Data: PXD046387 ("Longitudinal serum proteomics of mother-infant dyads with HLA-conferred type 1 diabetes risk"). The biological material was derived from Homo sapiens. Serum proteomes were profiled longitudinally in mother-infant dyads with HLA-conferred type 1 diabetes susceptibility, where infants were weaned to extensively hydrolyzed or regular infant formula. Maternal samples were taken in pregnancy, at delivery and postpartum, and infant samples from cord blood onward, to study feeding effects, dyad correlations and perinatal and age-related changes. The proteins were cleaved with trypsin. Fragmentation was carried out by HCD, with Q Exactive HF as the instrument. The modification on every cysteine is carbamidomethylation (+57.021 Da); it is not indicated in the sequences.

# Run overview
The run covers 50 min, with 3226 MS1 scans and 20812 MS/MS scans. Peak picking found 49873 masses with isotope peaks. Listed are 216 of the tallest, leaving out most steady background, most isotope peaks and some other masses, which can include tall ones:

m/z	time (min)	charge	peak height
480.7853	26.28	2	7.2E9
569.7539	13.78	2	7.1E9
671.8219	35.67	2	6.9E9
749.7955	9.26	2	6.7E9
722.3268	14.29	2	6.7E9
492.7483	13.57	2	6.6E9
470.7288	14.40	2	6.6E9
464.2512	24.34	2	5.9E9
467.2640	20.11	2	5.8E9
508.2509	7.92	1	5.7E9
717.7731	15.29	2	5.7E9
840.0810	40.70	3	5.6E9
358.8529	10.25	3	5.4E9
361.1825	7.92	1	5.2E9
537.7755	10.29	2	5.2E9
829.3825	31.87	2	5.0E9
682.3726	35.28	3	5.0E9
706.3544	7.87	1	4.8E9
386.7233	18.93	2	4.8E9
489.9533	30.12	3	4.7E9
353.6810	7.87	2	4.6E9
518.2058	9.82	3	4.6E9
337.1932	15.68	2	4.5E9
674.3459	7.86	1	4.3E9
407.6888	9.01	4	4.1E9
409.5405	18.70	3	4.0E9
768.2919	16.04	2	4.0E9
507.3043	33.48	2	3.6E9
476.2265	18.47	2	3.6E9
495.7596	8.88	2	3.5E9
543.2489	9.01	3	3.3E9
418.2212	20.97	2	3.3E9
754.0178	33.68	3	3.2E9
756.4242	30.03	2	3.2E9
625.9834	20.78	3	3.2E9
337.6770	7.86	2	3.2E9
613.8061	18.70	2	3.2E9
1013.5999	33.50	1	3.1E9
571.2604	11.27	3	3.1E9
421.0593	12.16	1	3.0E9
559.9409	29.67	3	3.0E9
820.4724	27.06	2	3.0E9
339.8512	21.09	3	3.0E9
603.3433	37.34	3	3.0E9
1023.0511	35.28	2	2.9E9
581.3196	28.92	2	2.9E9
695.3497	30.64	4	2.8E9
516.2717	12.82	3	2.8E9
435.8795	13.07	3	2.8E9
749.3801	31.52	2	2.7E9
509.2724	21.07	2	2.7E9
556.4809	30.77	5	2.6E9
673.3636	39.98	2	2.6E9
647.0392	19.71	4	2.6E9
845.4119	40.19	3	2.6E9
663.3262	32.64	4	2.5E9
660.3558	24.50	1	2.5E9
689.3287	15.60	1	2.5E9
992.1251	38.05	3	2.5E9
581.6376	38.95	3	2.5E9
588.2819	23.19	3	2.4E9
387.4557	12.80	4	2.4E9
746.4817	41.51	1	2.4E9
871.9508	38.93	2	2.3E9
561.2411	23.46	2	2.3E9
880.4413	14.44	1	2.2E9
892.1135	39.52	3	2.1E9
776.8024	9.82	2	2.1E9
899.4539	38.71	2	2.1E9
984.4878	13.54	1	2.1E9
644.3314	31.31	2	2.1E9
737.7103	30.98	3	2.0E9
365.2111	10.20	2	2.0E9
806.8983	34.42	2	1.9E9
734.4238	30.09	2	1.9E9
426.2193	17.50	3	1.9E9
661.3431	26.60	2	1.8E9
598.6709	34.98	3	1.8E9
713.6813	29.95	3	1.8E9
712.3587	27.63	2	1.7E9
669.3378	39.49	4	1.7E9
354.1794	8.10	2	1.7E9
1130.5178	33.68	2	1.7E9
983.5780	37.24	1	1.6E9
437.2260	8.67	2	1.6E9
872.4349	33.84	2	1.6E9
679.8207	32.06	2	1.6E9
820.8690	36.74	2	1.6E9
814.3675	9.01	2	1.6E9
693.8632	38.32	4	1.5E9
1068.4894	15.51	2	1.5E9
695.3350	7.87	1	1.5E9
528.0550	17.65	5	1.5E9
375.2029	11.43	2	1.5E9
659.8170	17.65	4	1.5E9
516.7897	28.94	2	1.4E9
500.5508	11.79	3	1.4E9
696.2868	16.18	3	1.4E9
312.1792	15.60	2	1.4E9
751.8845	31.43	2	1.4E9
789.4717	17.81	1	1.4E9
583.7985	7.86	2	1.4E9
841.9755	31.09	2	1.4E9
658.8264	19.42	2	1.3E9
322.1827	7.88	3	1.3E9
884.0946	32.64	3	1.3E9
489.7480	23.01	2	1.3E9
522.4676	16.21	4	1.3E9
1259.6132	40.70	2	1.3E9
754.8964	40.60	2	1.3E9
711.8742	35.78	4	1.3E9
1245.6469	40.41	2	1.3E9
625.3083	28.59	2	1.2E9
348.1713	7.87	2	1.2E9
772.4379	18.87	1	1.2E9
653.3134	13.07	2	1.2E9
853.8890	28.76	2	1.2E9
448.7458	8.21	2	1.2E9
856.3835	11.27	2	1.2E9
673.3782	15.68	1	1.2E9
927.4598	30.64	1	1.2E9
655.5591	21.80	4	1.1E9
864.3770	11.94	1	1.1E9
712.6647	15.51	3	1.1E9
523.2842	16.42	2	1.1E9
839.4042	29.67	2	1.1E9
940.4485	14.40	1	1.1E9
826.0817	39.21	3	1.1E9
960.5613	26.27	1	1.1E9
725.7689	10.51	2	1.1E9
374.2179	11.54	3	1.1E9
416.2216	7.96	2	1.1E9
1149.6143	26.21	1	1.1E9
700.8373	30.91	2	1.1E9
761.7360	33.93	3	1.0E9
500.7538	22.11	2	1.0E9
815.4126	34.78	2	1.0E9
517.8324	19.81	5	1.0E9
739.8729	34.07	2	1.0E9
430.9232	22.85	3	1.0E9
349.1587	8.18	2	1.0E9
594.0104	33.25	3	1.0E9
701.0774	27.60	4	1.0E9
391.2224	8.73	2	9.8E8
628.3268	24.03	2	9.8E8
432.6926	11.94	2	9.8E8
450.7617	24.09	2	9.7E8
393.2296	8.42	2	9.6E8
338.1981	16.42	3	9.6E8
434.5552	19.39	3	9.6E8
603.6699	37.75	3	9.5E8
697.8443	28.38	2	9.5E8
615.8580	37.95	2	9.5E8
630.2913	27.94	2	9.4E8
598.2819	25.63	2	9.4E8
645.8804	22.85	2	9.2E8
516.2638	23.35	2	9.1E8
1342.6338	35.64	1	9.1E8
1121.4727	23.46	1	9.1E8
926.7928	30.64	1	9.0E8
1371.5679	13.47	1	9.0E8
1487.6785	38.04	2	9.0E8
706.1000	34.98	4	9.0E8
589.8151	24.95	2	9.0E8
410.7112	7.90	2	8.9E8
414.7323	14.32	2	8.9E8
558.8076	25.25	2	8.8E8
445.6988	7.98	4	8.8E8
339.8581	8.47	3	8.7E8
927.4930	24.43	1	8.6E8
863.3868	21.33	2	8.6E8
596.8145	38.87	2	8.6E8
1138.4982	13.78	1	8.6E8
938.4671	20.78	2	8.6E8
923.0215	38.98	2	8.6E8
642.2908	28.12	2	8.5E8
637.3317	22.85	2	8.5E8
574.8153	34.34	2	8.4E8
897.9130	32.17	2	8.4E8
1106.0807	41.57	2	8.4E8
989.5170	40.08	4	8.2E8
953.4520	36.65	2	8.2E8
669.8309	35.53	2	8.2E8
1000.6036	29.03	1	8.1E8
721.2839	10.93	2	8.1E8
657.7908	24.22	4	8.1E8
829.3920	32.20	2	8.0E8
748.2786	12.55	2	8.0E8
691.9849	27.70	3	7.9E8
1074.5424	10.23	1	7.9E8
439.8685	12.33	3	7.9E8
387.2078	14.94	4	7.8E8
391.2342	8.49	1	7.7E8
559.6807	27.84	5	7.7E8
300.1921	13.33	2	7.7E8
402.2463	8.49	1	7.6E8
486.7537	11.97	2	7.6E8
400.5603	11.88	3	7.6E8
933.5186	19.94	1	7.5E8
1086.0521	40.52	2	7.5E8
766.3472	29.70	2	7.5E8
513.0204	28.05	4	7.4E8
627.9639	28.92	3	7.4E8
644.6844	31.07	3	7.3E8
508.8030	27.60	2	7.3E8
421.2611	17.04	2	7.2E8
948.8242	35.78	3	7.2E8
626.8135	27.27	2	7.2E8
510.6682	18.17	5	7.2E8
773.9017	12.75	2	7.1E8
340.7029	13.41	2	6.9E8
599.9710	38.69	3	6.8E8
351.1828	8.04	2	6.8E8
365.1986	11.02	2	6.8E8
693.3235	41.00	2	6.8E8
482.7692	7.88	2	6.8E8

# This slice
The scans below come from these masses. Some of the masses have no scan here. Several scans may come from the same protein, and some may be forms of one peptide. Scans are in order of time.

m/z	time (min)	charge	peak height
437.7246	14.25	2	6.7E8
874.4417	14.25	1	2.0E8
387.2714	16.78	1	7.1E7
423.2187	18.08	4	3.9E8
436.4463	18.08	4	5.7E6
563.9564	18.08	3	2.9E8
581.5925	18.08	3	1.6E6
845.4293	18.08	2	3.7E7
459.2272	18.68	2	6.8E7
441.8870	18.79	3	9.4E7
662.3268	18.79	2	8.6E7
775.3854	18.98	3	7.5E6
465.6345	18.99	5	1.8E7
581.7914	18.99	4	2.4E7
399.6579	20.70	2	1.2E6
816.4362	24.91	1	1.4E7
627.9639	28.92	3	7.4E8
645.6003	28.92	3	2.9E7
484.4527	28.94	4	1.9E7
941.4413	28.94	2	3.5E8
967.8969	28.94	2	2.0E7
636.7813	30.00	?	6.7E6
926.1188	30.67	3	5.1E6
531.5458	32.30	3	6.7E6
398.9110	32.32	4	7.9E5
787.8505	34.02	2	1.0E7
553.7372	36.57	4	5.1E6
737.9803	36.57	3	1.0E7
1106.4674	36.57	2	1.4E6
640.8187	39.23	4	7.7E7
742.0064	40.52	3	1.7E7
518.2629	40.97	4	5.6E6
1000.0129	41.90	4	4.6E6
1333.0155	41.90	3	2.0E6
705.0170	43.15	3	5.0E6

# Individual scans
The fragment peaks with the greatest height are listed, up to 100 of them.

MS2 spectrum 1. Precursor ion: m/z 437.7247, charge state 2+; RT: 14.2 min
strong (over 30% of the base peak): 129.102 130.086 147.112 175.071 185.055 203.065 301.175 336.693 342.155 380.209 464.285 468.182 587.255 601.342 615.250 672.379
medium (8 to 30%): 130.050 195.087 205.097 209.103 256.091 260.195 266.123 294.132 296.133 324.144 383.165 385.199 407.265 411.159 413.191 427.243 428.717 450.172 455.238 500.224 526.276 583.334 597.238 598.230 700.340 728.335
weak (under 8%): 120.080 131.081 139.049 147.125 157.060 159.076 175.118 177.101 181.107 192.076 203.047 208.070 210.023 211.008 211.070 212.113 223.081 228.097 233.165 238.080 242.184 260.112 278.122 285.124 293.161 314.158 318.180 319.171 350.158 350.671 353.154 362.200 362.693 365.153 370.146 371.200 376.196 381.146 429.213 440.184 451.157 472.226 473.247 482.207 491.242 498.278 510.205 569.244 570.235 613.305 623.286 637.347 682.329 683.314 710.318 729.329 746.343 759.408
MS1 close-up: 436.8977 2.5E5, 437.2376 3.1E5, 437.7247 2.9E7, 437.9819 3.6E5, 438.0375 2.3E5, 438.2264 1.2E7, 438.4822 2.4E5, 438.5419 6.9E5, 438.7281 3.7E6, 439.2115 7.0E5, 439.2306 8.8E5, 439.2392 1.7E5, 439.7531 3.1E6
Peptide call: DSAHGFLK (near certain)
Protein: Serotransferrin (TF, P02787)
Interpreted peaks: 147.112 (y1) | 260.195 (y2) | 407.265 (y3) | 464.285 (y4) | 601.342 (y5) | 301.175 (y5^2+) | 672.379 (y6) | 336.693 (y6^2+) | 759.408 (y7) | 380.209 (y7^2+) | 203.065 (b2) | 411.159 (b4) | 468.182 (b5) | 615.250 (b6) | 728.335 (b7) | 129.102 (y1-H2O) | 130.086 (y1-NH3) | 242.184 (y2-H2O) | 371.200 (y7-H2O^2+) | 185.055 (b2-H2O) | 256.091 (b3-H2O) | 450.172 (b5-H2O) | 597.238 (b6-H2O) | 710.318 (b7-H2O) | 175.071 (a2) | 383.165 (a4) | 440.184 (a5) | 587.255 (a6) | 700.340 (a7) | 428.717 (parent-H2O^2+) | 429.213 (parent-NH3^2+) | 131.081 (internal SA-CO) | 159.076 (internal SA) | 177.101 (internal GF-CO) | 181.107 (internal AH-CO) | 195.087 (internal HG) | 205.097 (internal GF) | 209.103 (internal AH) | 266.123 (internal AHG) | 278.122 (internal SAH-H2O) | 296.133 (internal SAH) | 318.180 (internal GFL) | 342.155 (internal HGF) | 353.154 (internal SAHG) | 413.191 (internal AHGF) | 455.238 (internal HGFL) | 120.080 (imm. F)

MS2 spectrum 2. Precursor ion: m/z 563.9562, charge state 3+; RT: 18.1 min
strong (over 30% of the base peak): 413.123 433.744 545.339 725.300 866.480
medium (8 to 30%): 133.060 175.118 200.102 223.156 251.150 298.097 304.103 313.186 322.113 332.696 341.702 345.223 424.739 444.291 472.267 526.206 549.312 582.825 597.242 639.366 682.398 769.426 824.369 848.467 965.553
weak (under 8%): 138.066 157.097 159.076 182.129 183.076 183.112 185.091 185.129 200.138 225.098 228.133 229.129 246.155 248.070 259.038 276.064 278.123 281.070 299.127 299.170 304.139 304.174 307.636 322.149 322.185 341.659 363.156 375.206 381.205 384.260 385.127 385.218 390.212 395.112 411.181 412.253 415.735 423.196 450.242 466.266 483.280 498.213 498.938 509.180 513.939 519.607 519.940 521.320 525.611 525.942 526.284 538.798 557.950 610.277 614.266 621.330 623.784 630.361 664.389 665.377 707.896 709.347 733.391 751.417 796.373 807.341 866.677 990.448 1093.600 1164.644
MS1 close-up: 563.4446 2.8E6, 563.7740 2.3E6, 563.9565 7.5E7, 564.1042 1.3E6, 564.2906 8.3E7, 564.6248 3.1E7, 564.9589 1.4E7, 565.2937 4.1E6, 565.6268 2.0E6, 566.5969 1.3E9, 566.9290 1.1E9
Peptide call: DCHLAQVPSHTVVAR (near certain)
Protein: Serotransferrin (TF, P02787)
Interpreted peaks: 175.118 (y1) | 246.155 (y2) | 345.223 (y3) | 444.291 (y4) | 545.339 (y5) | 682.398 (y6) | 341.702 (y6^2+) | 769.426 (y7) | 385.218 (y7^2+) | 866.480 (y8) | 433.744 (y8^2+) | 965.553 (y9) | 483.280 (y9^2+) | 1093.600 (y10) | 1164.644 (y11) | 582.825 (y11^2+) | 639.366 (y12^2+) | 707.896 (y13^2+) | 472.267 (y13^3+) | 525.611 (y14^3+) | 276.064 (b2) | 413.123 (b3) | 526.206 (b4) | 597.242 (b5) | 299.127 (b5^2+) | 725.300 (b6) | 363.156 (b6^2+) | 824.369 (b7) | 623.784 (b11^2+) | 229.129 (y2-NH3) | 664.389 (y6-H2O) | 332.696 (y6-H2O^2+) | 751.417 (y7-H2O) | 848.467 (y8-H2O) | 424.739 (y8-H2O^2+) | 538.798 (y10-NH3^2+) | 630.361 (y12-H2O^2+) | 395.112 (b3-H2O) | 807.341 (b7-NH3) | 990.448 (b9-H2O) | 248.070 (a2) | 385.127 (a3) | 498.213 (a4) | 796.373 (a7) | 557.950 (parent-H2O^3+) | 157.097 (internal PS-CO) | 185.091 (internal PS) | 185.129 (internal LA) | 200.102 (internal AQ) | 200.138 (internal QV-CO) | 223.156 (internal HL-CO) | 225.098 (internal SH) | 228.133 (internal QV) | 251.150 (internal HL) | 298.097 (internal CH) | 299.170 (internal AQV) | 304.139 (internal PSH-H2O) | 313.186 (internal LAQ) | 322.149 (internal PSH) | 322.185 (internal HLA) | 411.181 (internal CHL) | 412.253 (internal LAQV) | 423.196 (internal PSHT) | 450.242 (internal HLAQ) | 621.330 (internal PSHTVV) | 525.942 (y14^3+ 13C)

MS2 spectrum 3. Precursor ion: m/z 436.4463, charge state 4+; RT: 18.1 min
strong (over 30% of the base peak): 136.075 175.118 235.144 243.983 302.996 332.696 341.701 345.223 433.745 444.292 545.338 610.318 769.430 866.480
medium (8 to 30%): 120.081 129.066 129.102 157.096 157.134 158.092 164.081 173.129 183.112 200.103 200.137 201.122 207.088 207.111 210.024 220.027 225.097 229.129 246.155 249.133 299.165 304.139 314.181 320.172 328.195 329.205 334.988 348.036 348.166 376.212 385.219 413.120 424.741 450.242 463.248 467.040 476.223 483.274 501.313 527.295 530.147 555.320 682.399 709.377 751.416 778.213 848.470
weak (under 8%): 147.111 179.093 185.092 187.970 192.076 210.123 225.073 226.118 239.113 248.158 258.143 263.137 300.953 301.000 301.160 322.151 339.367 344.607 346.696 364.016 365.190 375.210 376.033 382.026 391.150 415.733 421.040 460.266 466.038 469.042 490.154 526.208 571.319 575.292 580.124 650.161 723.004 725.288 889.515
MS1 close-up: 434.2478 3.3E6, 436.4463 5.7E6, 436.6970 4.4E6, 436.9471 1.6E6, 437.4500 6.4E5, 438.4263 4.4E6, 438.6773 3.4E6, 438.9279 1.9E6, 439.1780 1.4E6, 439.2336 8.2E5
Against scan 2, this peptide measures about 52.91 Da heavier. Recurring here: that scan's y5, y6, y6^2+, y7, y7^2+, y8, y8^2+ and y9^2+. Moved by the same mass: scan 2's b3 to 466.038, b5 to 650.161, b6 to 778.213.
Peptide call: DCHLAQVPSHTVVAR and an iron(III) ion in place of three protons (+52.911 Da), position not fixed by the fragments (very likely)
Protein: Serotransferrin (TF, P02787)
Interpreted peaks: 175.118 (y1) | 246.155 (y2) | 345.223 (y3) | 444.292 (y4) | 545.338 (y5) | 682.399 (y6) | 341.701 (y6^2+) | 769.430 (y7) | 385.219 (y7^2+) | 866.480 (y8) | 433.745 (y8^2+) | 483.274 (y9^2+) | 466.038 (b3) | 650.161 (b5) | 778.213 (b6) | 158.092 (y1-NH3) | 229.129 (y2-NH3) | 328.195 (y3-NH3) | 332.696 (y6-H2O^2+) | 751.416 (y7-H2O) | 376.212 (y7-H2O^2+) | 848.470 (y8-H2O) | 424.741 (y8-H2O^2+) | 304.139 (internal PSH-H2O) | 322.151 (internal PSH) | 450.242 (internal HLAQ)

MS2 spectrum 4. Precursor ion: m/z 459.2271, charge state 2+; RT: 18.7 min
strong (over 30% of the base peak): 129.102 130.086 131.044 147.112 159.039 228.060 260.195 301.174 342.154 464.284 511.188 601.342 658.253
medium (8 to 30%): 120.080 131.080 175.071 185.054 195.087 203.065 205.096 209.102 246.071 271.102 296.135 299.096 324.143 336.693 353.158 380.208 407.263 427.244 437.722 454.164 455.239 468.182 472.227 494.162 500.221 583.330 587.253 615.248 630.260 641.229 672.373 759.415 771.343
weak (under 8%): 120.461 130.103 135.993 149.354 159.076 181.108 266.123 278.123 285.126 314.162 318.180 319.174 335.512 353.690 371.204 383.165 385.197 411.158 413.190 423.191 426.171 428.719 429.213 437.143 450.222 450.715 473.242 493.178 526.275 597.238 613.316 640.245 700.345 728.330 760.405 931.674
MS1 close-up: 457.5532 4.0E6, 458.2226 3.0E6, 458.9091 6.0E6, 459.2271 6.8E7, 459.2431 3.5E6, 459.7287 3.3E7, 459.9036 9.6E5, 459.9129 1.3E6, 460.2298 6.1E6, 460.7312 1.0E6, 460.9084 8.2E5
Relative to scan 1, this peptide measures about 43.00 Da heavier. Recurring here: scan 1's y3, y4, y5, y5^2+, y6, y6^2+, y7 and y7^2+. Shifted by that mass: that scan's b2 to 246.071, b4 to 454.164, b5 to 511.188, b6 to 658.253, b7 to 771.343.
Peptide call: (carb)-DSAHGFLK (very likely)
Protein: Serotransferrin (TF, P02787)
Interpreted peaks: 147.112 (y1) | 260.195 (y2) | 407.263 (y3) | 464.284 (y4) | 601.342 (y5) | 301.174 (y5^2+) | 672.373 (y6) | 336.693 (y6^2+) | 759.415 (y7) | 380.208 (y7^2+) | 159.039 (b1) | 246.071 (b2) | 454.164 (b4) | 511.188 (b5) | 658.253 (b6) | 771.343 (b7) | 129.102 (y1-H2O) | 130.086 (y1-NH3) | 371.204 (y7-H2O^2+) | 228.060 (b2-H2O) | 299.096 (b3-H2O) | 493.178 (b5-H2O) | 640.245 (b6-H2O) | 131.044 (a1) | 426.171 (a4) | 630.260 (a6) | 450.222 (parent-H2O^2+) | 450.715 (parent-NH3^2+) | 131.080 (internal SA-CO) | 159.076 (internal SA) | 181.108 (internal AH-CO) | 195.087 (internal HG) | 205.096 (internal GF) | 209.102 (internal AH) | 266.123 (internal AHG) | 278.123 (internal SAH-H2O) | 296.135 (internal SAH) | 318.180 (internal GFL) | 342.154 (internal HGF) | 353.158 (internal SAHG) | 413.190 (internal AHGF) | 455.239 (internal HGFL) | 120.080 (imm. F) | 130.103 (y1-H2O 13C)

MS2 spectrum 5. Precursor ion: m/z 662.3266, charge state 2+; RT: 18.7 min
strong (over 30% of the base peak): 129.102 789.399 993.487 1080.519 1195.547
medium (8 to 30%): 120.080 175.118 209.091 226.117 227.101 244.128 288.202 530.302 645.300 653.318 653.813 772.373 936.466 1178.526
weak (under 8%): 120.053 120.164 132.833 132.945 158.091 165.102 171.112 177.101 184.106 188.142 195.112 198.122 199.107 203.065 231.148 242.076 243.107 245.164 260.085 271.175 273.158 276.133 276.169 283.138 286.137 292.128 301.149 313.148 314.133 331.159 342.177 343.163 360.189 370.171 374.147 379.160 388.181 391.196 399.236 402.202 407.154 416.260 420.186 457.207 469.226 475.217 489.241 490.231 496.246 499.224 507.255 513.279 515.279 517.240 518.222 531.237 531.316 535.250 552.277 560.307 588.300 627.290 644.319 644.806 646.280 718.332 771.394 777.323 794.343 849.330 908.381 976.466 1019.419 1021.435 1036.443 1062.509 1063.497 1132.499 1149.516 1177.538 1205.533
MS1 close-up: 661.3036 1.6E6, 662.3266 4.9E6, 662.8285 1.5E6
Peptide call: KDSGFQMNQLR (near certain)
Protein: Serotransferrin (TF, P02787)
Interpreted peaks: 175.118 (y1) | 288.202 (y2) | 416.260 (y3) | 530.302 (y4) | 789.399 (y6) | 936.466 (y7) | 993.487 (y8) | 1080.519 (y9) | 1195.547 (y10) | 244.128 (b2) | 331.159 (b3) | 388.181 (b4) | 535.250 (b5) | 794.343 (b7) | 908.381 (b8) | 1036.443 (b9) | 158.091 (y1-NH3) | 271.175 (y2-NH3) | 399.236 (y3-NH3) | 513.279 (y4-NH3) | 644.319 (y5-NH3) | 772.373 (y6-NH3) | 976.466 (y8-NH3) | 1062.509 (y9-H2O) | 1063.497 (y9-NH3) | 1177.538 (y10-H2O) | 1178.526 (y10-NH3) | 226.117 (b2-H2O) | 227.101 (b2-NH3) | 313.148 (b3-H2O) | 314.133 (b3-NH3) | 370.171 (b4-H2O) | 517.240 (b5-H2O) | 518.222 (b5-NH3) | 645.300 (b6-H2O) | 646.280 (b6-NH3) | 777.323 (b7-NH3) | 1019.419 (b9-NH3) | 1132.499 (b10-NH3) | 360.189 (a4) | 507.255 (a5) | 653.318 (parent-H2O^2+) | 653.813 (parent-NH3^2+) | 203.065 (internal DS) | 242.076 (internal DSG-H2O) | 243.107 (internal NQ) | 260.085 (internal DSG) | 276.133 (internal FQ) | 292.128 (internal SGF) | 374.147 (internal QMN) | 407.154 (internal DSGF) | 420.186 (internal SGFQ) | 120.080 (imm. F)

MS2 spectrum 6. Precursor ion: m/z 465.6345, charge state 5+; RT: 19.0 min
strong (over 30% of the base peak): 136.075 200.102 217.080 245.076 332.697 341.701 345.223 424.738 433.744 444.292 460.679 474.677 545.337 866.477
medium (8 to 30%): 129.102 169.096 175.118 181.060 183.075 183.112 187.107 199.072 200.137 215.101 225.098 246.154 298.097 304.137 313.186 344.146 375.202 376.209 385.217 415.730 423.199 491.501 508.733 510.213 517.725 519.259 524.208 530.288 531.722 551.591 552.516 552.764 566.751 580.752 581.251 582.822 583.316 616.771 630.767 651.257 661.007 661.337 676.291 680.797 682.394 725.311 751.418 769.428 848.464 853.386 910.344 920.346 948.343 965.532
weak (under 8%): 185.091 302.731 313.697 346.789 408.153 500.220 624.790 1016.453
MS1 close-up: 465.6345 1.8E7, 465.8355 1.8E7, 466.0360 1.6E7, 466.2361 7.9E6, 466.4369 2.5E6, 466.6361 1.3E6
Compared with scan 2, this peptide measures about 634.29 Da heavier. Shared peaks include scan 2's y5, y6, y6^2+, y7, y7^2+, y8, y8^2+ and y11^2+. Moved by the same mass: scan 2's b2 to 910.344 (b7 here).
Peptide call: VDEYKDCHLAQVPSHTVVAR (near certain)
Protein: Serotransferrin (TF, P02787)
Interpreted peaks: 175.118 (y1) | 246.154 (y2) | 345.223 (y3) | 444.292 (y4) | 545.337 (y5) | 682.394 (y6) | 341.701 (y6^2+) | 769.428 (y7) | 385.217 (y7^2+) | 866.477 (y8) | 433.744 (y8^2+) | 582.822 (y11^2+) | 661.007 (y17^3+) | 215.101 (b2) | 344.146 (b3) | 910.344 (b7) | 524.208 (b8^2+) | 580.752 (b9^2+) | 332.697 (y6-H2O^2+) | 751.418 (y7-H2O) | 376.209 (y7-H2O^2+) | 848.464 (y8-H2O) | 424.738 (y8-H2O^2+) | 187.107 (a2) | 185.091 (internal PS) | 200.102 (internal AQ) | 217.080 (internal DE-CO) | 225.098 (internal SH) | 245.076 (internal DE) | 298.097 (internal CH) | 313.186 (internal LAQ) | 423.199 (internal PSHT) | 136.075 (imm. Y) | 581.251 (b9^2+ 13C) | 661.337 (y17^3+ 13C)

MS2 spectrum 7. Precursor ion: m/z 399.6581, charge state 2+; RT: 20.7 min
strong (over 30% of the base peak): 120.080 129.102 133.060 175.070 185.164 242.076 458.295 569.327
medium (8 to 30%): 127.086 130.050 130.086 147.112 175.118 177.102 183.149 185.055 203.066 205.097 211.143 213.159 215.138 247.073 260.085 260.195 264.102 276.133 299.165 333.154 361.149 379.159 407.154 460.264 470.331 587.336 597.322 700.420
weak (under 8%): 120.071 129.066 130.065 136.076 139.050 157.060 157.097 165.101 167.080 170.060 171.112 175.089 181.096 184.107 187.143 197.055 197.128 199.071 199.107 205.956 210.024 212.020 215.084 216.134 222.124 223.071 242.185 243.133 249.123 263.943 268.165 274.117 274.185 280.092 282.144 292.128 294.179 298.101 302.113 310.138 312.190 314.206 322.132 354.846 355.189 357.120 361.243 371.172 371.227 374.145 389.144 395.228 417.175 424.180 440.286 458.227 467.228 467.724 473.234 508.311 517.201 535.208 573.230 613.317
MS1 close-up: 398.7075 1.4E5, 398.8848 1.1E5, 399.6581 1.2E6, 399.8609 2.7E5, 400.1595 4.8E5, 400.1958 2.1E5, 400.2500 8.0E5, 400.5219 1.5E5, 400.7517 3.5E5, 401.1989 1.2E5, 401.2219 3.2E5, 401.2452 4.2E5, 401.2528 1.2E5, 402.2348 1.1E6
Peptide call: DSGFQMN (very likely)
Protein: Serotransferrin (TF, P02787)
Interpreted peaks: 133.060 (y1) | 264.102 (y2) | 203.066 (b2) | 260.085 (b3) | 407.154 (b4) | 535.208 (b5) | 247.073 (y2-NH3) | 374.145 (y3-H2O) | 185.055 (b2-H2O) | 242.076 (b3-H2O) | 389.144 (b4-H2O) | 517.201 (b5-H2O) | 175.070 (a2) | 379.159 (a4) | 274.117 (internal SGF-H2O) | 292.128 (internal SGF) | 333.154 (internal GFQ) | 120.080 (imm. F)

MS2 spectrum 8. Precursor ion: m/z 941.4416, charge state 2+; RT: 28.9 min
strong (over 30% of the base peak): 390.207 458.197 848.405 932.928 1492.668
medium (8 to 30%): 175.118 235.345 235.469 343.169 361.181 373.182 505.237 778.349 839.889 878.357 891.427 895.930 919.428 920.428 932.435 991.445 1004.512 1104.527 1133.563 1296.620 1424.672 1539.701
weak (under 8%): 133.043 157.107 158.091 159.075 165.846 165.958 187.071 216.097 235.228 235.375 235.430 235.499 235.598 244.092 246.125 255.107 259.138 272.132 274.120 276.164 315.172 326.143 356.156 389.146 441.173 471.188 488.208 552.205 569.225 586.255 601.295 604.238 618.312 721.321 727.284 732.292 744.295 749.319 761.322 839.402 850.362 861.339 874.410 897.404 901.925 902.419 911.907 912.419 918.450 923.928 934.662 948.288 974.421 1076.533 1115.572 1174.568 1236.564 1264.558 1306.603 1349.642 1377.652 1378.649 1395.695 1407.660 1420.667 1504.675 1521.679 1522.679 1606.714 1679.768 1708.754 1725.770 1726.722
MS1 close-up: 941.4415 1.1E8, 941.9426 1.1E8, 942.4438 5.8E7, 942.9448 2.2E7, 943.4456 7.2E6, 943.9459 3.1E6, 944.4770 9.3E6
Peptide call: ADRDQYELLCLDNTR (near certain)
Protein: Serotransferrin (TF, P02787)
Interpreted peaks: 175.118 (y1) | 276.164 (y2) | 390.207 (y3) | 505.237 (y4) | 618.312 (y5) | 778.349 (y6) | 891.427 (y7) | 1004.512 (y8) | 1133.563 (y9) | 1296.620 (y10) | 1424.672 (y11) | 1539.701 (y12) | 848.405 (y13^2+) | 187.071 (b2) | 343.169 (b3) | 458.197 (b4) | 586.255 (b5) | 749.319 (b6) | 878.357 (b7) | 991.445 (b8) | 1104.527 (b9) | 1264.558 (b10) | 1377.652 (b11) | 1492.668 (b12) | 1606.714 (b13) | 157.107 (y1-H2O) | 158.091 (y1-NH3) | 259.138 (y2-NH3) | 373.182 (y3-NH3) | 488.208 (y4-NH3) | 601.295 (y5-NH3) | 761.322 (y6-NH3) | 874.410 (y7-NH3) | 1407.660 (y11-NH3) | 1521.679 (y12-H2O) | 1522.679 (y12-NH3) | 839.402 (y13-H2O^2+) | 839.889 (y13-NH3^2+) | 897.404 (y14-NH3^2+) | 326.143 (b3-NH3) | 441.173 (b4-NH3) | 569.225 (b5-NH3) | 732.292 (b6-NH3) | 861.339 (b7-NH3) | 974.421 (b8-NH3) | 159.075 (a2) | 315.172 (a3) | 721.321 (a6) | 850.362 (a7) | 1076.533 (a9) | 1236.564 (a10) | 1349.642 (a11) | 932.435 (parent-H2O^2+) | 932.928 (parent-NH3^2+) | 216.097 (internal NT) | 244.092 (internal DQ) | 246.125 (internal LC-CO) | 272.132 (internal DR) | 274.120 (internal LC) | 389.146 (internal CLD) | 133.043 (imm. C(cam)) | 1378.649 (b11 13C)

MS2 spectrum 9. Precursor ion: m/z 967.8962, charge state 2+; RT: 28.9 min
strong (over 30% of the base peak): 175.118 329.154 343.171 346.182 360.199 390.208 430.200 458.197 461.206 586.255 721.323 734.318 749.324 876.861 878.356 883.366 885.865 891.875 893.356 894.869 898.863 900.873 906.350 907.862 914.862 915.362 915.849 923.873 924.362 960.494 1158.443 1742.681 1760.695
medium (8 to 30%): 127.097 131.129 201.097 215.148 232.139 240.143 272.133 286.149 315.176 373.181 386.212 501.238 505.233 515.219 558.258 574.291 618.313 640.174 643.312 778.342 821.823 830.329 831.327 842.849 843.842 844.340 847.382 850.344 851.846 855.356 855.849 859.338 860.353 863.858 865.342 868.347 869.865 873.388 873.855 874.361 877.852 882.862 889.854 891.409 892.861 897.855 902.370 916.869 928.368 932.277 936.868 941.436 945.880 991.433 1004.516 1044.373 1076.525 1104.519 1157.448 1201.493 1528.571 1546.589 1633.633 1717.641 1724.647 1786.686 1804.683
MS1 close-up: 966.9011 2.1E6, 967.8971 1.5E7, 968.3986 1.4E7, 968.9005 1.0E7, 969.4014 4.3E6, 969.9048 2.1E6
Against scan 8, this peptide measures about 52.91 Da heavier. Recurring here: that scan's b5, b6, y1, y3, y4, y5, y6 and y8. Shifted by that mass: that scan's b8 to 1044.373, b9 to 1157.448.
Peptide call: ADRDQYELLCLDNTR, carrying an iron(III) ion in place of three protons (+52.911 Da) at an undetermined site (very likely)
Protein: Serotransferrin (TF, P02787)
Interpreted peaks: 175.118 (y1) | 390.208 (y3) | 505.233 (y4) | 618.313 (y5) | 778.342 (y6) | 1004.516 (y8) | 343.171 (b3) | 458.197 (b4) | 586.255 (b5) | 749.324 (b6) | 1044.373 (b8) | 1157.448 (b9) | 830.329 (b13^2+) | 1760.695 (b14) | 373.181 (y3-NH3) | 923.873 (y14-NH3^2+) | 1528.571 (b12-NH3) | 1742.681 (b14-H2O) | 315.176 (a3) | 430.200 (a4) | 558.258 (a5) | 721.323 (a6) | 515.219 (internal DRDQ)

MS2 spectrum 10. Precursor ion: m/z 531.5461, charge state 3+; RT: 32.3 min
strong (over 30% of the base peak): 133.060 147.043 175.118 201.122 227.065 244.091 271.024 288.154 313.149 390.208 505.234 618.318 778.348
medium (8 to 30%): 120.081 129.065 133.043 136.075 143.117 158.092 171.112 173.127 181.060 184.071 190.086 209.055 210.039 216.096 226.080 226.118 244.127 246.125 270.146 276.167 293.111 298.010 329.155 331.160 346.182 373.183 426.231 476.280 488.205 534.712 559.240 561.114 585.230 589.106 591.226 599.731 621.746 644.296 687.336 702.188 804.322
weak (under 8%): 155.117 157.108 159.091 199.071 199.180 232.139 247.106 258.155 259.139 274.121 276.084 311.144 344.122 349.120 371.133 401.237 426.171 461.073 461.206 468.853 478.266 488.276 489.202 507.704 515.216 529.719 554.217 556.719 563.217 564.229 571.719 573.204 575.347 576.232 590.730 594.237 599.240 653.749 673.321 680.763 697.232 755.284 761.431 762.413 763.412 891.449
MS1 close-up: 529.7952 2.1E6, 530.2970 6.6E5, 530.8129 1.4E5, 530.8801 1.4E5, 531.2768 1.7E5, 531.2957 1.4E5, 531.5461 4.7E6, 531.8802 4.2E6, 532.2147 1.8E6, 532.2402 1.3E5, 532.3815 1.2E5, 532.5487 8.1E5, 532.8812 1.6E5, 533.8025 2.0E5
Compared with scan 9, the neutral mass is about 342.16 Da lighter. Recurring here: that scan's y1, y3, y4, y5 and y6. Shifted by that mass: that scan's b5 to 244.091 (b2 here).
Peptide call: DQYELLCLDNTR, carrying an iron(III) ion in place of three protons (+52.911 Da) at an undetermined site (very likely)
Protein: Serotransferrin (TF, P02787)
Interpreted peaks: 175.118 (y1) | 276.167 (y2) | 390.208 (y3) | 505.234 (y4) | 618.318 (y5) | 778.348 (y6) | 244.091 (b2) | 589.106 (b4) | 702.188 (b5) | 157.108 (y1-H2O) | 158.092 (y1-NH3) | 258.155 (y2-H2O) | 259.139 (y2-NH3) | 373.183 (y3-NH3) | 488.205 (y4-NH3) | 585.230 (y9-NH3^2+) | 226.080 (b2-H2O) | 227.065 (b2-NH3) | 216.096 (a2) | 561.114 (a4) | 133.043 (imm. C(cam)) | 136.075 (imm. Y)

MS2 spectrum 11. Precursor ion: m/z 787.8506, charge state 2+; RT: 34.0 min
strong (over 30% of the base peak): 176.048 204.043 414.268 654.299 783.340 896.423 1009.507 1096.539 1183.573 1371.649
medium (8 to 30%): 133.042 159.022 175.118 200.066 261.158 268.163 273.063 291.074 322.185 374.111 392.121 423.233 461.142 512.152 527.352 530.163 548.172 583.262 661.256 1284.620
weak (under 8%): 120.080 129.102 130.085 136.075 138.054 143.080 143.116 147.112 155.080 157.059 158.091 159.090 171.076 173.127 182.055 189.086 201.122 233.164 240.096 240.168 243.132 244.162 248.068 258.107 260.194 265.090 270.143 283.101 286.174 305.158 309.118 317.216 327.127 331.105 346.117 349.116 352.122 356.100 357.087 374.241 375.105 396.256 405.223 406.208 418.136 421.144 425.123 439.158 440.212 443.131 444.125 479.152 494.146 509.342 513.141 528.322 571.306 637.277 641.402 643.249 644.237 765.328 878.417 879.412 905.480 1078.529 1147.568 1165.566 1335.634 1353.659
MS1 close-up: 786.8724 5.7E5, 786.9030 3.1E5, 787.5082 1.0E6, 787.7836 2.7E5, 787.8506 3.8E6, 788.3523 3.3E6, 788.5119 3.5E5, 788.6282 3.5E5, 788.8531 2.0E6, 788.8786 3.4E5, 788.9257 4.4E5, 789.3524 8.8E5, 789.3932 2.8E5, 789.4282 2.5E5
Peptide call: (carb)-CSTSSLLEACTFR (very likely)
Protein: Serotransferrin (TF, P02787)
Interpreted peaks: 175.118 (y1) | 322.185 (y2) | 423.233 (y3) | 583.262 (y4) | 654.299 (y5) | 783.340 (y6) | 896.423 (y7) | 1009.507 (y8) | 1096.539 (y9) | 1183.573 (y10) | 1284.620 (y11) | 1371.649 (y12) | 204.043 (b1) | 291.074 (b2) | 392.121 (b3) | 479.152 (b4) | 158.091 (y1-NH3) | 305.158 (y2-NH3) | 405.223 (y3-H2O) | 406.208 (y3-NH3) | 637.277 (y5-NH3) | 765.328 (y6-H2O) | 878.417 (y7-H2O) | 1078.529 (y9-H2O) | 1165.566 (y10-H2O) | 273.063 (b2-H2O) | 374.111 (b3-H2O) | 461.142 (b4-H2O) | 548.172 (b5-H2O) | 661.256 (b6-H2O) | 176.048 (a1) | 171.076 (internal ST-H2O) | 173.127 (internal SL-CO) | 189.086 (internal ST) | 201.122 (internal SL) | 243.132 (internal LE) | 120.080 (imm. F) | 133.042 (imm. C(cam)) | 879.412 (y7-H2O 13C)

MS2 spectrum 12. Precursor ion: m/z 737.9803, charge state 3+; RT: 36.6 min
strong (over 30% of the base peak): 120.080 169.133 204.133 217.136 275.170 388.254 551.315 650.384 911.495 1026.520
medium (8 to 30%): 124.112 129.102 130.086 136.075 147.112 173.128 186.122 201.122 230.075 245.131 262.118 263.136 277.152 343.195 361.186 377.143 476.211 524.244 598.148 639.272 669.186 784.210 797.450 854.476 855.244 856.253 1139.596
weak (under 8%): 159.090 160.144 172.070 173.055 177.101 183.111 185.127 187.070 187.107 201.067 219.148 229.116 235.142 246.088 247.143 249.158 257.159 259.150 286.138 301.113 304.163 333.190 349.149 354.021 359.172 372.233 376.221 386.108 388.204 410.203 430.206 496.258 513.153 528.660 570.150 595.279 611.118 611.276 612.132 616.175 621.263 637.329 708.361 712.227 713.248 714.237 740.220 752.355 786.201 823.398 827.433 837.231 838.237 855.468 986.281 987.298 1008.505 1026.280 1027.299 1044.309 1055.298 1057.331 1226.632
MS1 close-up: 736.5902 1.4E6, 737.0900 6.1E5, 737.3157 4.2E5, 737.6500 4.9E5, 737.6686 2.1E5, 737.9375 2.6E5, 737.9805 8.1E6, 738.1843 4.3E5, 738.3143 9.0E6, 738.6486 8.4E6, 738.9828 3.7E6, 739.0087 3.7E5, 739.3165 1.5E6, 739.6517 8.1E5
Peptide call: IMNGEADAMSLDGGFVYIAGK with an iron(III) ion in place of three protons (+52.911 Da); the site is not settled (very likely)
Protein: Serotransferrin (TF, P02787)
Interpreted peaks: 147.112 (y1) | 204.133 (y2) | 275.170 (y3) | 388.254 (y4) | 551.315 (y5) | 650.384 (y6) | 797.450 (y7) | 854.476 (y8) | 911.495 (y9) | 1026.520 (y10) | 1139.596 (y11) | 1226.632 (y12) | 245.131 (b2) | 359.172 (b3) | 598.148 (b5) | 669.186 (b6) | 784.210 (b7) | 855.244 (b8) | 986.281 (b9) | 129.102 (y1-H2O) | 130.086 (y1-NH3) | 186.122 (y2-H2O) | 187.107 (y2-NH3) | 257.159 (y3-H2O) | 1008.505 (y10-H2O) | 837.231 (b8-H2O) | 1055.298 (b10-H2O) | 217.136 (a2) | 570.150 (a5) | 172.070 (internal NG) | 173.055 (internal DG) | 173.128 (internal SL-CO) | 183.111 (internal SL-H2O) | 185.127 (internal IA) | 187.070 (internal AD) | 201.122 (internal SL) | 219.148 (internal FV-CO) | 229.116 (internal LD) | 230.075 (internal DGG) | 235.142 (internal VY-CO) | 246.088 (internal MN) | 247.143 (internal FV) | 249.158 (internal YI-CO) | 262.118 (internal GGF) | 263.136 (internal VY) | 277.152 (internal YI) | 286.138 (internal LDG) | 304.163 (internal GFV) | 354.021 (internal NGE(fe)) | 361.186 (internal GGFV) | 376.221 (internal VYI) | 377.143 (internal DGGF) | 410.203 (internal FVY) | 120.080 (imm. F) | 136.075 (imm. Y) | 856.253 (b8 13C)

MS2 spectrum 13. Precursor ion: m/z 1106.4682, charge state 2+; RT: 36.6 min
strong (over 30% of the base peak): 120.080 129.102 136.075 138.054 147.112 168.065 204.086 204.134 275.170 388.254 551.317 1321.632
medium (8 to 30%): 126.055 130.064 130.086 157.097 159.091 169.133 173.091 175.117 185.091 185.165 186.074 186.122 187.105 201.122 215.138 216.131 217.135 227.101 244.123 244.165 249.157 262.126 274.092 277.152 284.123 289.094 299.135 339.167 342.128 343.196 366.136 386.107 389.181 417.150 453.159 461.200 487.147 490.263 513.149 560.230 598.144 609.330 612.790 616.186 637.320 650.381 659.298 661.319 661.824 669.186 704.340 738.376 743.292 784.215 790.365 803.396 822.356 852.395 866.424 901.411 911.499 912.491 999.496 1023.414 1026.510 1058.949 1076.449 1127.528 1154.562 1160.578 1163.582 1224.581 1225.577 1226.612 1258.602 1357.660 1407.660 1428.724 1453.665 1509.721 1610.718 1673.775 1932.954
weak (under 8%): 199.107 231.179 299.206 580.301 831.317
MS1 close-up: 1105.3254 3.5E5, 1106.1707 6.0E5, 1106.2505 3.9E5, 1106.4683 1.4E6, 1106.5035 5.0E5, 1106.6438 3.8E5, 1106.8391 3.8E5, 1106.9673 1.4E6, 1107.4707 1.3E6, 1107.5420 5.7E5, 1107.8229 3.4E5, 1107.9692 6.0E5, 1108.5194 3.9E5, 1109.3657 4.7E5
Same neutral mass as scan 12, at another charge and at about the same time. The peaks in common include that scan's y1, y2, y3, y4, y5, y6, y9 and y10.
Peptide call: IMNGEADAMSLDGGFVYIAGK plus an iron(III) ion in place of three protons (+52.911 Da), site not determined (very likely)
Protein: Serotransferrin (TF, P02787)
Interpreted peaks: 147.112 (y1) | 204.134 (y2) | 275.170 (y3) | 388.254 (y4) | 551.317 (y5) | 650.381 (y6) | 911.499 (y9) | 1026.510 (y10) | 1357.660 (y13) | 1428.724 (y14) | 598.144 (b5) | 669.186 (b6) | 784.215 (b7) | 129.102 (y1-H2O) | 130.086 (y1-NH3) | 186.122 (y2-H2O) | 187.105 (y2-NH3) | 217.135 (a2) | 120.080 (imm. F) | 136.075 (imm. Y)

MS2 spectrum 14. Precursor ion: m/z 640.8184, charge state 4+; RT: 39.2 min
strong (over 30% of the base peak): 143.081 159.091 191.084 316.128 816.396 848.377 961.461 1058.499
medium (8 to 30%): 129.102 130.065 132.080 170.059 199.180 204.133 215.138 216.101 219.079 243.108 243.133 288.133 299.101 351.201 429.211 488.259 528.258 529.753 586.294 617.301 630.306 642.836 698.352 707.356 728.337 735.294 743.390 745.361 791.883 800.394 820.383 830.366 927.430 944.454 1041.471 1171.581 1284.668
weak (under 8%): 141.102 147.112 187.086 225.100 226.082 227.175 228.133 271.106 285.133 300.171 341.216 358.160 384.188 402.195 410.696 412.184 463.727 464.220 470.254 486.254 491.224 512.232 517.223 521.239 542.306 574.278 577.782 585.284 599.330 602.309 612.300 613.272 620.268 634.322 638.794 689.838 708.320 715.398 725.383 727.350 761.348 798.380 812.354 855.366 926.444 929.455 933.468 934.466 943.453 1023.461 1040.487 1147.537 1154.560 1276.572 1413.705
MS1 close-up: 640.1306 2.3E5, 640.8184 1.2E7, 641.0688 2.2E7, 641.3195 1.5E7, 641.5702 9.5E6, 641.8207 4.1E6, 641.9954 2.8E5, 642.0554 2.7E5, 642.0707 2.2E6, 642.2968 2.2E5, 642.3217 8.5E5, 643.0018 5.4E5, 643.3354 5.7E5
Peptide call: SM(ox)GGK(me)EDLIWELLNQAQEHFGK (toss-up) or SM(ox)GGKE(me)DLIWELLNQAQEHFGK (long shot)
Protein: Serotransferrin (TF, P02787), if the peptide is right
Interpreted peaks for the leading candidate: 147.112 (y1) | 204.133 (y2) | 351.201 (y3) | 488.259 (y4) | 617.301 (y5) | 745.361 (y6) | 816.396 (y7) | 944.454 (y8) | 1058.499 (y9) | 529.753 (y9^2+) | 1171.581 (y10) | 586.294 (y10^2+) | 1284.668 (y11) | 642.836 (y11^2+) | 1413.705 (y12) | 707.356 (y12^2+) | 800.394 (y13^2+) | 491.224 (b5) | 620.268 (b6) | 735.294 (b7) | 848.377 (b8) | 961.461 (b9) | 1147.537 (b10) | 574.278 (b10^2+) | 1276.572 (b11) | 638.794 (b11^2+) | 129.102 (y1-H2O) | 727.350 (y6-H2O) | 728.337 (y6-NH3) | 798.380 (y7-H2O) | 926.444 (y8-H2O) | 927.430 (y8-NH3) | 463.727 (y8-H2O^2+) | 464.220 (y8-NH3^2+) | 1040.487 (y9-H2O) | 1041.471 (y9-NH3) | 521.239 (y9-NH3^2+) | 1154.560 (y10-NH3) | 577.782 (y10-NH3^2+) | 634.322 (y11-NH3^2+) | 698.352 (y12-H2O^2+) | 791.883 (y13-NH3^2+) | 830.366 (b8-H2O) | 943.453 (b9-H2O) | 820.383 (a8) | 933.468 (a9) | 199.180 (internal LI-CO) | 215.138 (internal EL-CO) | 227.175 (internal LI) | 228.133 (internal LN) | 243.108 (internal NQ) | 243.133 (internal EL) | 285.133 (internal HF) | 288.133 (internal WE-CO) | 300.171 (internal IW) | 316.128 (internal WE) | 341.216 (internal LLN) | 358.160 (internal EDL) | 429.211 (internal IWE) | 159.091 (imm. W) | 934.466 (a9 13C)

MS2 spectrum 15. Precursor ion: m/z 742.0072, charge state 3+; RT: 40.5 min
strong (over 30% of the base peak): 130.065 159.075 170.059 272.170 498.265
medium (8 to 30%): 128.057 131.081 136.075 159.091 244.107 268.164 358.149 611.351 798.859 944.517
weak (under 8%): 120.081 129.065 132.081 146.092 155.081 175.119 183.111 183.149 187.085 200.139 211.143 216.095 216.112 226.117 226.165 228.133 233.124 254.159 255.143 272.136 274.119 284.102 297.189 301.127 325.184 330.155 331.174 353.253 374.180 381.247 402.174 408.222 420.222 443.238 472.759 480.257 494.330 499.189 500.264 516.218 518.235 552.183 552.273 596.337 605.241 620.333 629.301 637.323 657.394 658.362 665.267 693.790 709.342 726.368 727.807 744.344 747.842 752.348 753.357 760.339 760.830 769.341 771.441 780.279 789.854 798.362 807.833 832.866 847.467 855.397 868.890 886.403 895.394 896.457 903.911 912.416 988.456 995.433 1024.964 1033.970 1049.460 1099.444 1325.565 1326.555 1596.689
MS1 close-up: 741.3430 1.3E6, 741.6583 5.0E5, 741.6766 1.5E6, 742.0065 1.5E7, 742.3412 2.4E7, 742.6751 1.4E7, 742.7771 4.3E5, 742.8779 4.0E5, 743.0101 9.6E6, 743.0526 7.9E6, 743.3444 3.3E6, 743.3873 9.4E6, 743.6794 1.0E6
Peptide call: unidentified

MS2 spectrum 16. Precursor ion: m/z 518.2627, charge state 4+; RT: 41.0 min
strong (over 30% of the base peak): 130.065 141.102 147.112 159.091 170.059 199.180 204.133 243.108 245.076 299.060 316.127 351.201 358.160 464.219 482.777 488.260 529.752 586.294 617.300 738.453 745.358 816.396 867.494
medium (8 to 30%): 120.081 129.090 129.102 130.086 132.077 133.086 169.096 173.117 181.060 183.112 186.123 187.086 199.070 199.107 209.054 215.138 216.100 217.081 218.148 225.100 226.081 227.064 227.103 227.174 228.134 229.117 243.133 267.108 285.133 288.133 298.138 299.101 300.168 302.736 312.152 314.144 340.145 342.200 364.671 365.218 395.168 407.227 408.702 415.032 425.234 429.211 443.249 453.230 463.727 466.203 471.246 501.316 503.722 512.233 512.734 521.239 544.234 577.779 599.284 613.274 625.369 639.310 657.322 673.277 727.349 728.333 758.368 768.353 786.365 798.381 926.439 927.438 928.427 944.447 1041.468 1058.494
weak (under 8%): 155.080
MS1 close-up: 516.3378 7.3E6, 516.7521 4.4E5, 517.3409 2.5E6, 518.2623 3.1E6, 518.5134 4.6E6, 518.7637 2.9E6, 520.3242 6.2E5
Peptide call: EDLIWELLNQAQEHFGK (near certain)
Protein: Serotransferrin (TF, P02787)
Interpreted peaks: 147.112 (y1) | 204.133 (y2) | 351.201 (y3) | 488.260 (y4) | 617.300 (y5) | 745.358 (y6) | 816.396 (y7) | 408.702 (y7^2+) | 944.447 (y8) | 1058.494 (y9) | 529.752 (y9^2+) | 586.294 (y10^2+) | 245.076 (b2) | 358.160 (b3) | 471.246 (b4) | 657.322 (b5) | 786.365 (b6) | 129.102 (y1-H2O) | 130.086 (y1-NH3) | 186.123 (y2-H2O) | 727.349 (y6-H2O) | 728.333 (y6-NH3) | 364.671 (y6-NH3^2+) | 798.381 (y7-H2O) | 926.439 (y8-H2O) | 463.727 (y8-H2O^2+) | 464.219 (y8-NH3^2+) | 1041.468 (y9-NH3) | 521.239 (y9-NH3^2+) | 577.779 (y10-NH3^2+) | 227.064 (b2-H2O) | 340.145 (b3-H2O) | 453.230 (b4-H2O) | 639.310 (b5-H2O) | 768.353 (b6-H2O) | 217.081 (a2) | 443.249 (a4) | 758.368 (a6) | 199.180 (internal LI-CO) | 215.138 (internal EL-CO) | 227.174 (internal LI) | 228.134 (internal LN) | 229.117 (internal DL) | 243.108 (internal NQ) | 243.133 (internal EL) | 267.108 (internal EH) | 285.133 (internal HF) | 288.133 (internal WE-CO) | 300.168 (internal IW) | 314.144 (internal NQA) | 316.127 (internal WE) | 342.200 (internal DLI) | 395.168 (internal QEH) | 429.211 (internal IWE) | 466.203 (internal AQEH) | 120.081 (imm. F) | 159.091 (imm. W)

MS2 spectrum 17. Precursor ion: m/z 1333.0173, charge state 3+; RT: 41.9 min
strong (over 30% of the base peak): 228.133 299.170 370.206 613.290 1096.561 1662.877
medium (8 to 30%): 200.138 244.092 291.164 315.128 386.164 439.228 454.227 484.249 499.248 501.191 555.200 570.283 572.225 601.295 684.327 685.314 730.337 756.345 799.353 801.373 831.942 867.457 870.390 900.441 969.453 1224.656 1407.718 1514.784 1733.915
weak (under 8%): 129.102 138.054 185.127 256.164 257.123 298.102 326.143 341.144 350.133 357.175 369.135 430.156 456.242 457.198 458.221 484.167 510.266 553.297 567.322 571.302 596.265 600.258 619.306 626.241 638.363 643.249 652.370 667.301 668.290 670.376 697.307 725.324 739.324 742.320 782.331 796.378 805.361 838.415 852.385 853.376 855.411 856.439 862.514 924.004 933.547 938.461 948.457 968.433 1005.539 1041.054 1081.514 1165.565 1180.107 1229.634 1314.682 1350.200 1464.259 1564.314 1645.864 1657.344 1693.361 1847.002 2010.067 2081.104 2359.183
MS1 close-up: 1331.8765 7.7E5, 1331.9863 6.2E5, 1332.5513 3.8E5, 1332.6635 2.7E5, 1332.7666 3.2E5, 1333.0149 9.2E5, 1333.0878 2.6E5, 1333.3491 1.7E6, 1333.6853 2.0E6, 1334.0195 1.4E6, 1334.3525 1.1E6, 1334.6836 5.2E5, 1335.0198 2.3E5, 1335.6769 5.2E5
Peptide call: (carb)-AIAANEADAVTLDAGLVYDAYLAPNNLKPVVAEFYGSK (very likely)
Protein: Serotransferrin (TF, P02787)
Interpreted peaks: 291.164 (y3) | 454.227 (y4) | 601.295 (y5) | 730.337 (y6) | 801.373 (y7) | 900.441 (y8) | 1096.561 (y10) | 1224.656 (y11) | 1662.877 (y15) | 831.942 (y15^2+) | 1733.915 (y16) | 867.457 (y16^2+) | 1847.002 (y17) | 924.004 (y17^2+) | 2010.067 (y18) | 1005.539 (y18^2+) | 2081.104 (y19) | 1041.054 (y19^2+) | 2359.183 (y21) | 1180.107 (y21^2+) | 1229.634 (y22^2+) | 1314.682 (y24^2+) | 1350.200 (y25^2+) | 1407.718 (y26^2+) | 1464.259 (y27^2+) | 1514.784 (y28^2+) | 1564.314 (y29^2+) | 1657.344 (y31^2+) | 228.133 (b2) | 299.170 (b3) | 370.206 (b4) | 484.249 (b5) | 613.290 (b6) | 684.327 (b7) | 799.353 (b8) | 870.390 (b9) | 969.453 (b10) | 129.102 (y1-H2O) | 1645.864 (y15-NH3) | 596.265 (b6-NH3) | 667.301 (b7-NH3) | 782.331 (b8-NH3) | 852.385 (b9-H2O) | 200.138 (a2) | 185.127 (internal IA) | 244.092 (internal NE) | 256.164 (internal IAA) | 257.123 (internal AAN) | 315.128 (internal ANE) | 326.143 (internal PNN) | 350.133 (internal YDA) | 357.175 (internal ADAV) | 386.164 (internal AANE) | 430.156 (internal NEAD) | 439.228 (internal PNNL) | 567.322 (internal PNNLK)

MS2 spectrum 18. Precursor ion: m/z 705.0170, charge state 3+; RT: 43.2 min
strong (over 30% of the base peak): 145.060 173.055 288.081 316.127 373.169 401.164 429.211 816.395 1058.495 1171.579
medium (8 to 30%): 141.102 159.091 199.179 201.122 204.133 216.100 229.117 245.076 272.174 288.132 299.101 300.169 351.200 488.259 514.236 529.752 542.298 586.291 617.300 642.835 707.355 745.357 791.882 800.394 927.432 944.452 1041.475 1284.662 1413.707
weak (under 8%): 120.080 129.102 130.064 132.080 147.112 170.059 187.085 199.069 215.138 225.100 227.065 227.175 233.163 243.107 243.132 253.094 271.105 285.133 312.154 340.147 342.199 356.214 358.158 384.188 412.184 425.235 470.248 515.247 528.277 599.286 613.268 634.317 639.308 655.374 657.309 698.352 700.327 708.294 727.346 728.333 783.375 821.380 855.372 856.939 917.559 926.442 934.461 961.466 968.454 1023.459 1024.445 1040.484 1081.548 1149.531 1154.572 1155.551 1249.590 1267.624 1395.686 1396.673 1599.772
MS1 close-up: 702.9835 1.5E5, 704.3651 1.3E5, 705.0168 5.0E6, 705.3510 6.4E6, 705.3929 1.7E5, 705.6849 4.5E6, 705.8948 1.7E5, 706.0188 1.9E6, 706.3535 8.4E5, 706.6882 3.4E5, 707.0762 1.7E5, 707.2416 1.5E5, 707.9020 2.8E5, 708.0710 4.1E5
Against scan 16, the neutral mass is about 43.01 Da heavier. Shared peaks include scan 16's y4, y5, y6, y7, y8, y9, y9^2+ and y10^2+. Shifted by that mass: scan 16's b2 to 288.081, b3 to 401.164, b5 to 700.327.
Peptide call: (carb)-EDLIWELLNQAQEHFGK (very likely)
Protein: Serotransferrin (TF, P02787)
Interpreted peaks: 147.112 (y1) | 204.133 (y2) | 351.200 (y3) | 488.259 (y4) | 617.300 (y5) | 745.357 (y6) | 816.395 (y7) | 944.452 (y8) | 1058.495 (y9) | 529.752 (y9^2+) | 1171.579 (y10) | 586.291 (y10^2+) | 1284.662 (y11) | 642.835 (y11^2+) | 1413.707 (y12) | 707.355 (y12^2+) | 1599.772 (y13) | 800.394 (y13^2+) | 856.939 (y14^2+) | 173.055 (b1) | 288.081 (b2) | 401.164 (b3) | 700.327 (b5) | 129.102 (y1-H2O) | 470.248 (y4-H2O) | 599.286 (y5-H2O) | 727.346 (y6-H2O) | 728.333 (y6-NH3) | 926.442 (y8-H2O) | 927.432 (y8-NH3) | 1040.484 (y9-H2O) | 1041.475 (y9-NH3) | 1267.624 (y11-NH3) | 634.317 (y11-NH3^2+) | 1395.686 (y12-H2O) | 1396.673 (y12-NH3) | 698.352 (y12-H2O^2+) | 791.882 (y13-NH3^2+) | 145.060 (a1) | 373.169 (a3) | 199.179 (internal LI-CO) | 201.122 (internal DL-CO) | 215.138 (internal EL-CO) | 227.175 (internal LI) | 229.117 (internal DL) | 243.107 (internal NQ) | 243.132 (internal EL) | 272.174 (internal IW-CO) | 285.133 (internal HF) | 288.132 (internal WE-CO) | 300.169 (internal IW) | 316.127 (internal WE) | 342.199 (internal DLI) | 356.214 (internal ELL) | 429.211 (internal IWE) | 528.277 (internal DLIW) | 542.298 (internal LIWE) | 120.080 (imm. F) | 159.091 (imm. W)

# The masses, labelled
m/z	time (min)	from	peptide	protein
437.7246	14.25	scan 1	DSAHGFLK	TF
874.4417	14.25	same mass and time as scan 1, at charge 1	DSAHGFLK	TF
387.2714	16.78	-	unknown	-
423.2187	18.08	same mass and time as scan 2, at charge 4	DCHLAQVPSHTVVAR	TF
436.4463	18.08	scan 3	DCHLAQVPSHTVVAR with an iron(III) ion in place of three protons (+52.911 Da) (unlocalised)	TF
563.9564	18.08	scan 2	DCHLAQVPSHTVVAR	TF
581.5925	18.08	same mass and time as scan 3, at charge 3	DCHLAQVPSHTVVAR, carrying an iron(III) ion in place of three protons (+52.911 Da) at an undetermined site	TF
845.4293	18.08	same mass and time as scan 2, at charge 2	DCHLAQVPSHTVVAR	TF
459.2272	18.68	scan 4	(carb)-DSAHGFLK	TF
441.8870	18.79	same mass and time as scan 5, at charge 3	KDSGFQMNQLR	TF
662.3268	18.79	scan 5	KDSGFQMNQLR	TF
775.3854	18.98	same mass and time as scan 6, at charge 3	VDEYKDCHLAQVPSHTVVAR	TF
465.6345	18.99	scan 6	VDEYKDCHLAQVPSHTVVAR	TF
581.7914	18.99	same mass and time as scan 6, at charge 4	VDEYKDCHLAQVPSHTVVAR	TF
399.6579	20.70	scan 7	DSGFQMN	TF
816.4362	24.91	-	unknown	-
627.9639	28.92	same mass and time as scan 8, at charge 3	ADRDQYELLCLDNTR	TF
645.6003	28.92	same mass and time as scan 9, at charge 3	ADRDQYELLCLDNTR with an iron(III) ion in place of three protons (+52.911 Da) (unlocalised)	TF
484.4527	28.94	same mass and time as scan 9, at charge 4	ADRDQYELLCLDNTR with an iron(III) ion in place of three protons (+52.911 Da); the site is not settled	TF
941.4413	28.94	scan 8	ADRDQYELLCLDNTR	TF
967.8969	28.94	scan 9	ADRDQYELLCLDNTR and an iron(III) ion in place of three protons (+52.911 Da), position not fixed by the fragments	TF
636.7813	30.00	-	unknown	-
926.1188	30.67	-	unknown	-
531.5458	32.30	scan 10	DQYELLCLDNTR, carrying an iron(III) ion in place of three protons (+52.911 Da) at an undetermined site	TF
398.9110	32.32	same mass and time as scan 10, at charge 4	DQYELLCLDNTR and an iron(III) ion in place of three protons (+52.911 Da), position not fixed by the fragments	TF
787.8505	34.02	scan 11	(carb)-CSTSSLLEACTFR	TF
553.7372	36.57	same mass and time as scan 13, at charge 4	IMNGEADAMSLDGGFVYIAGK + an iron(III) ion in place of three protons (+52.911 Da) (site open)	TF
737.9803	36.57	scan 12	IMNGEADAMSLDGGFVYIAGK, carrying an iron(III) ion in place of three protons (+52.911 Da) at an undetermined site	TF
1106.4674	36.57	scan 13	IMNGEADAMSLDGGFVYIAGK with an iron(III) ion in place of three protons (+52.911 Da) (unlocalised)	TF
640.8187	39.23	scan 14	SM(ox)GGK(me)EDLIWELLNQAQEHFGK (uncertain)	TF, if the peptide is right
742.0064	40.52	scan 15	unknown	-
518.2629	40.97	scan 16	EDLIWELLNQAQEHFGK	TF
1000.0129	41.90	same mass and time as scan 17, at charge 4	(carb)-AIAANEADAVTLDAGLVYDAYLAPNNLKPVVAEFYGSK	TF
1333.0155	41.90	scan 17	(carb)-AIAANEADAVTLDAGLVYDAYLAPNNLKPVVAEFYGSK	TF
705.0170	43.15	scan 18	(carb)-EDLIWELLNQAQEHFGK	TF

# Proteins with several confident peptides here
- Scans 1, 2, 3, 4, 5, 6, 7, 8, 9, 10, 11, 12, 13, 16, 17 and 18: 11 peptides of Serotransferrin (TF, P02787). These scans cover residues 70-107, 122-132, 237-251, 254-273, 279-295, 316-323, 400-420 and 684-696 of its 698 residues. Scan 14 may belong here too.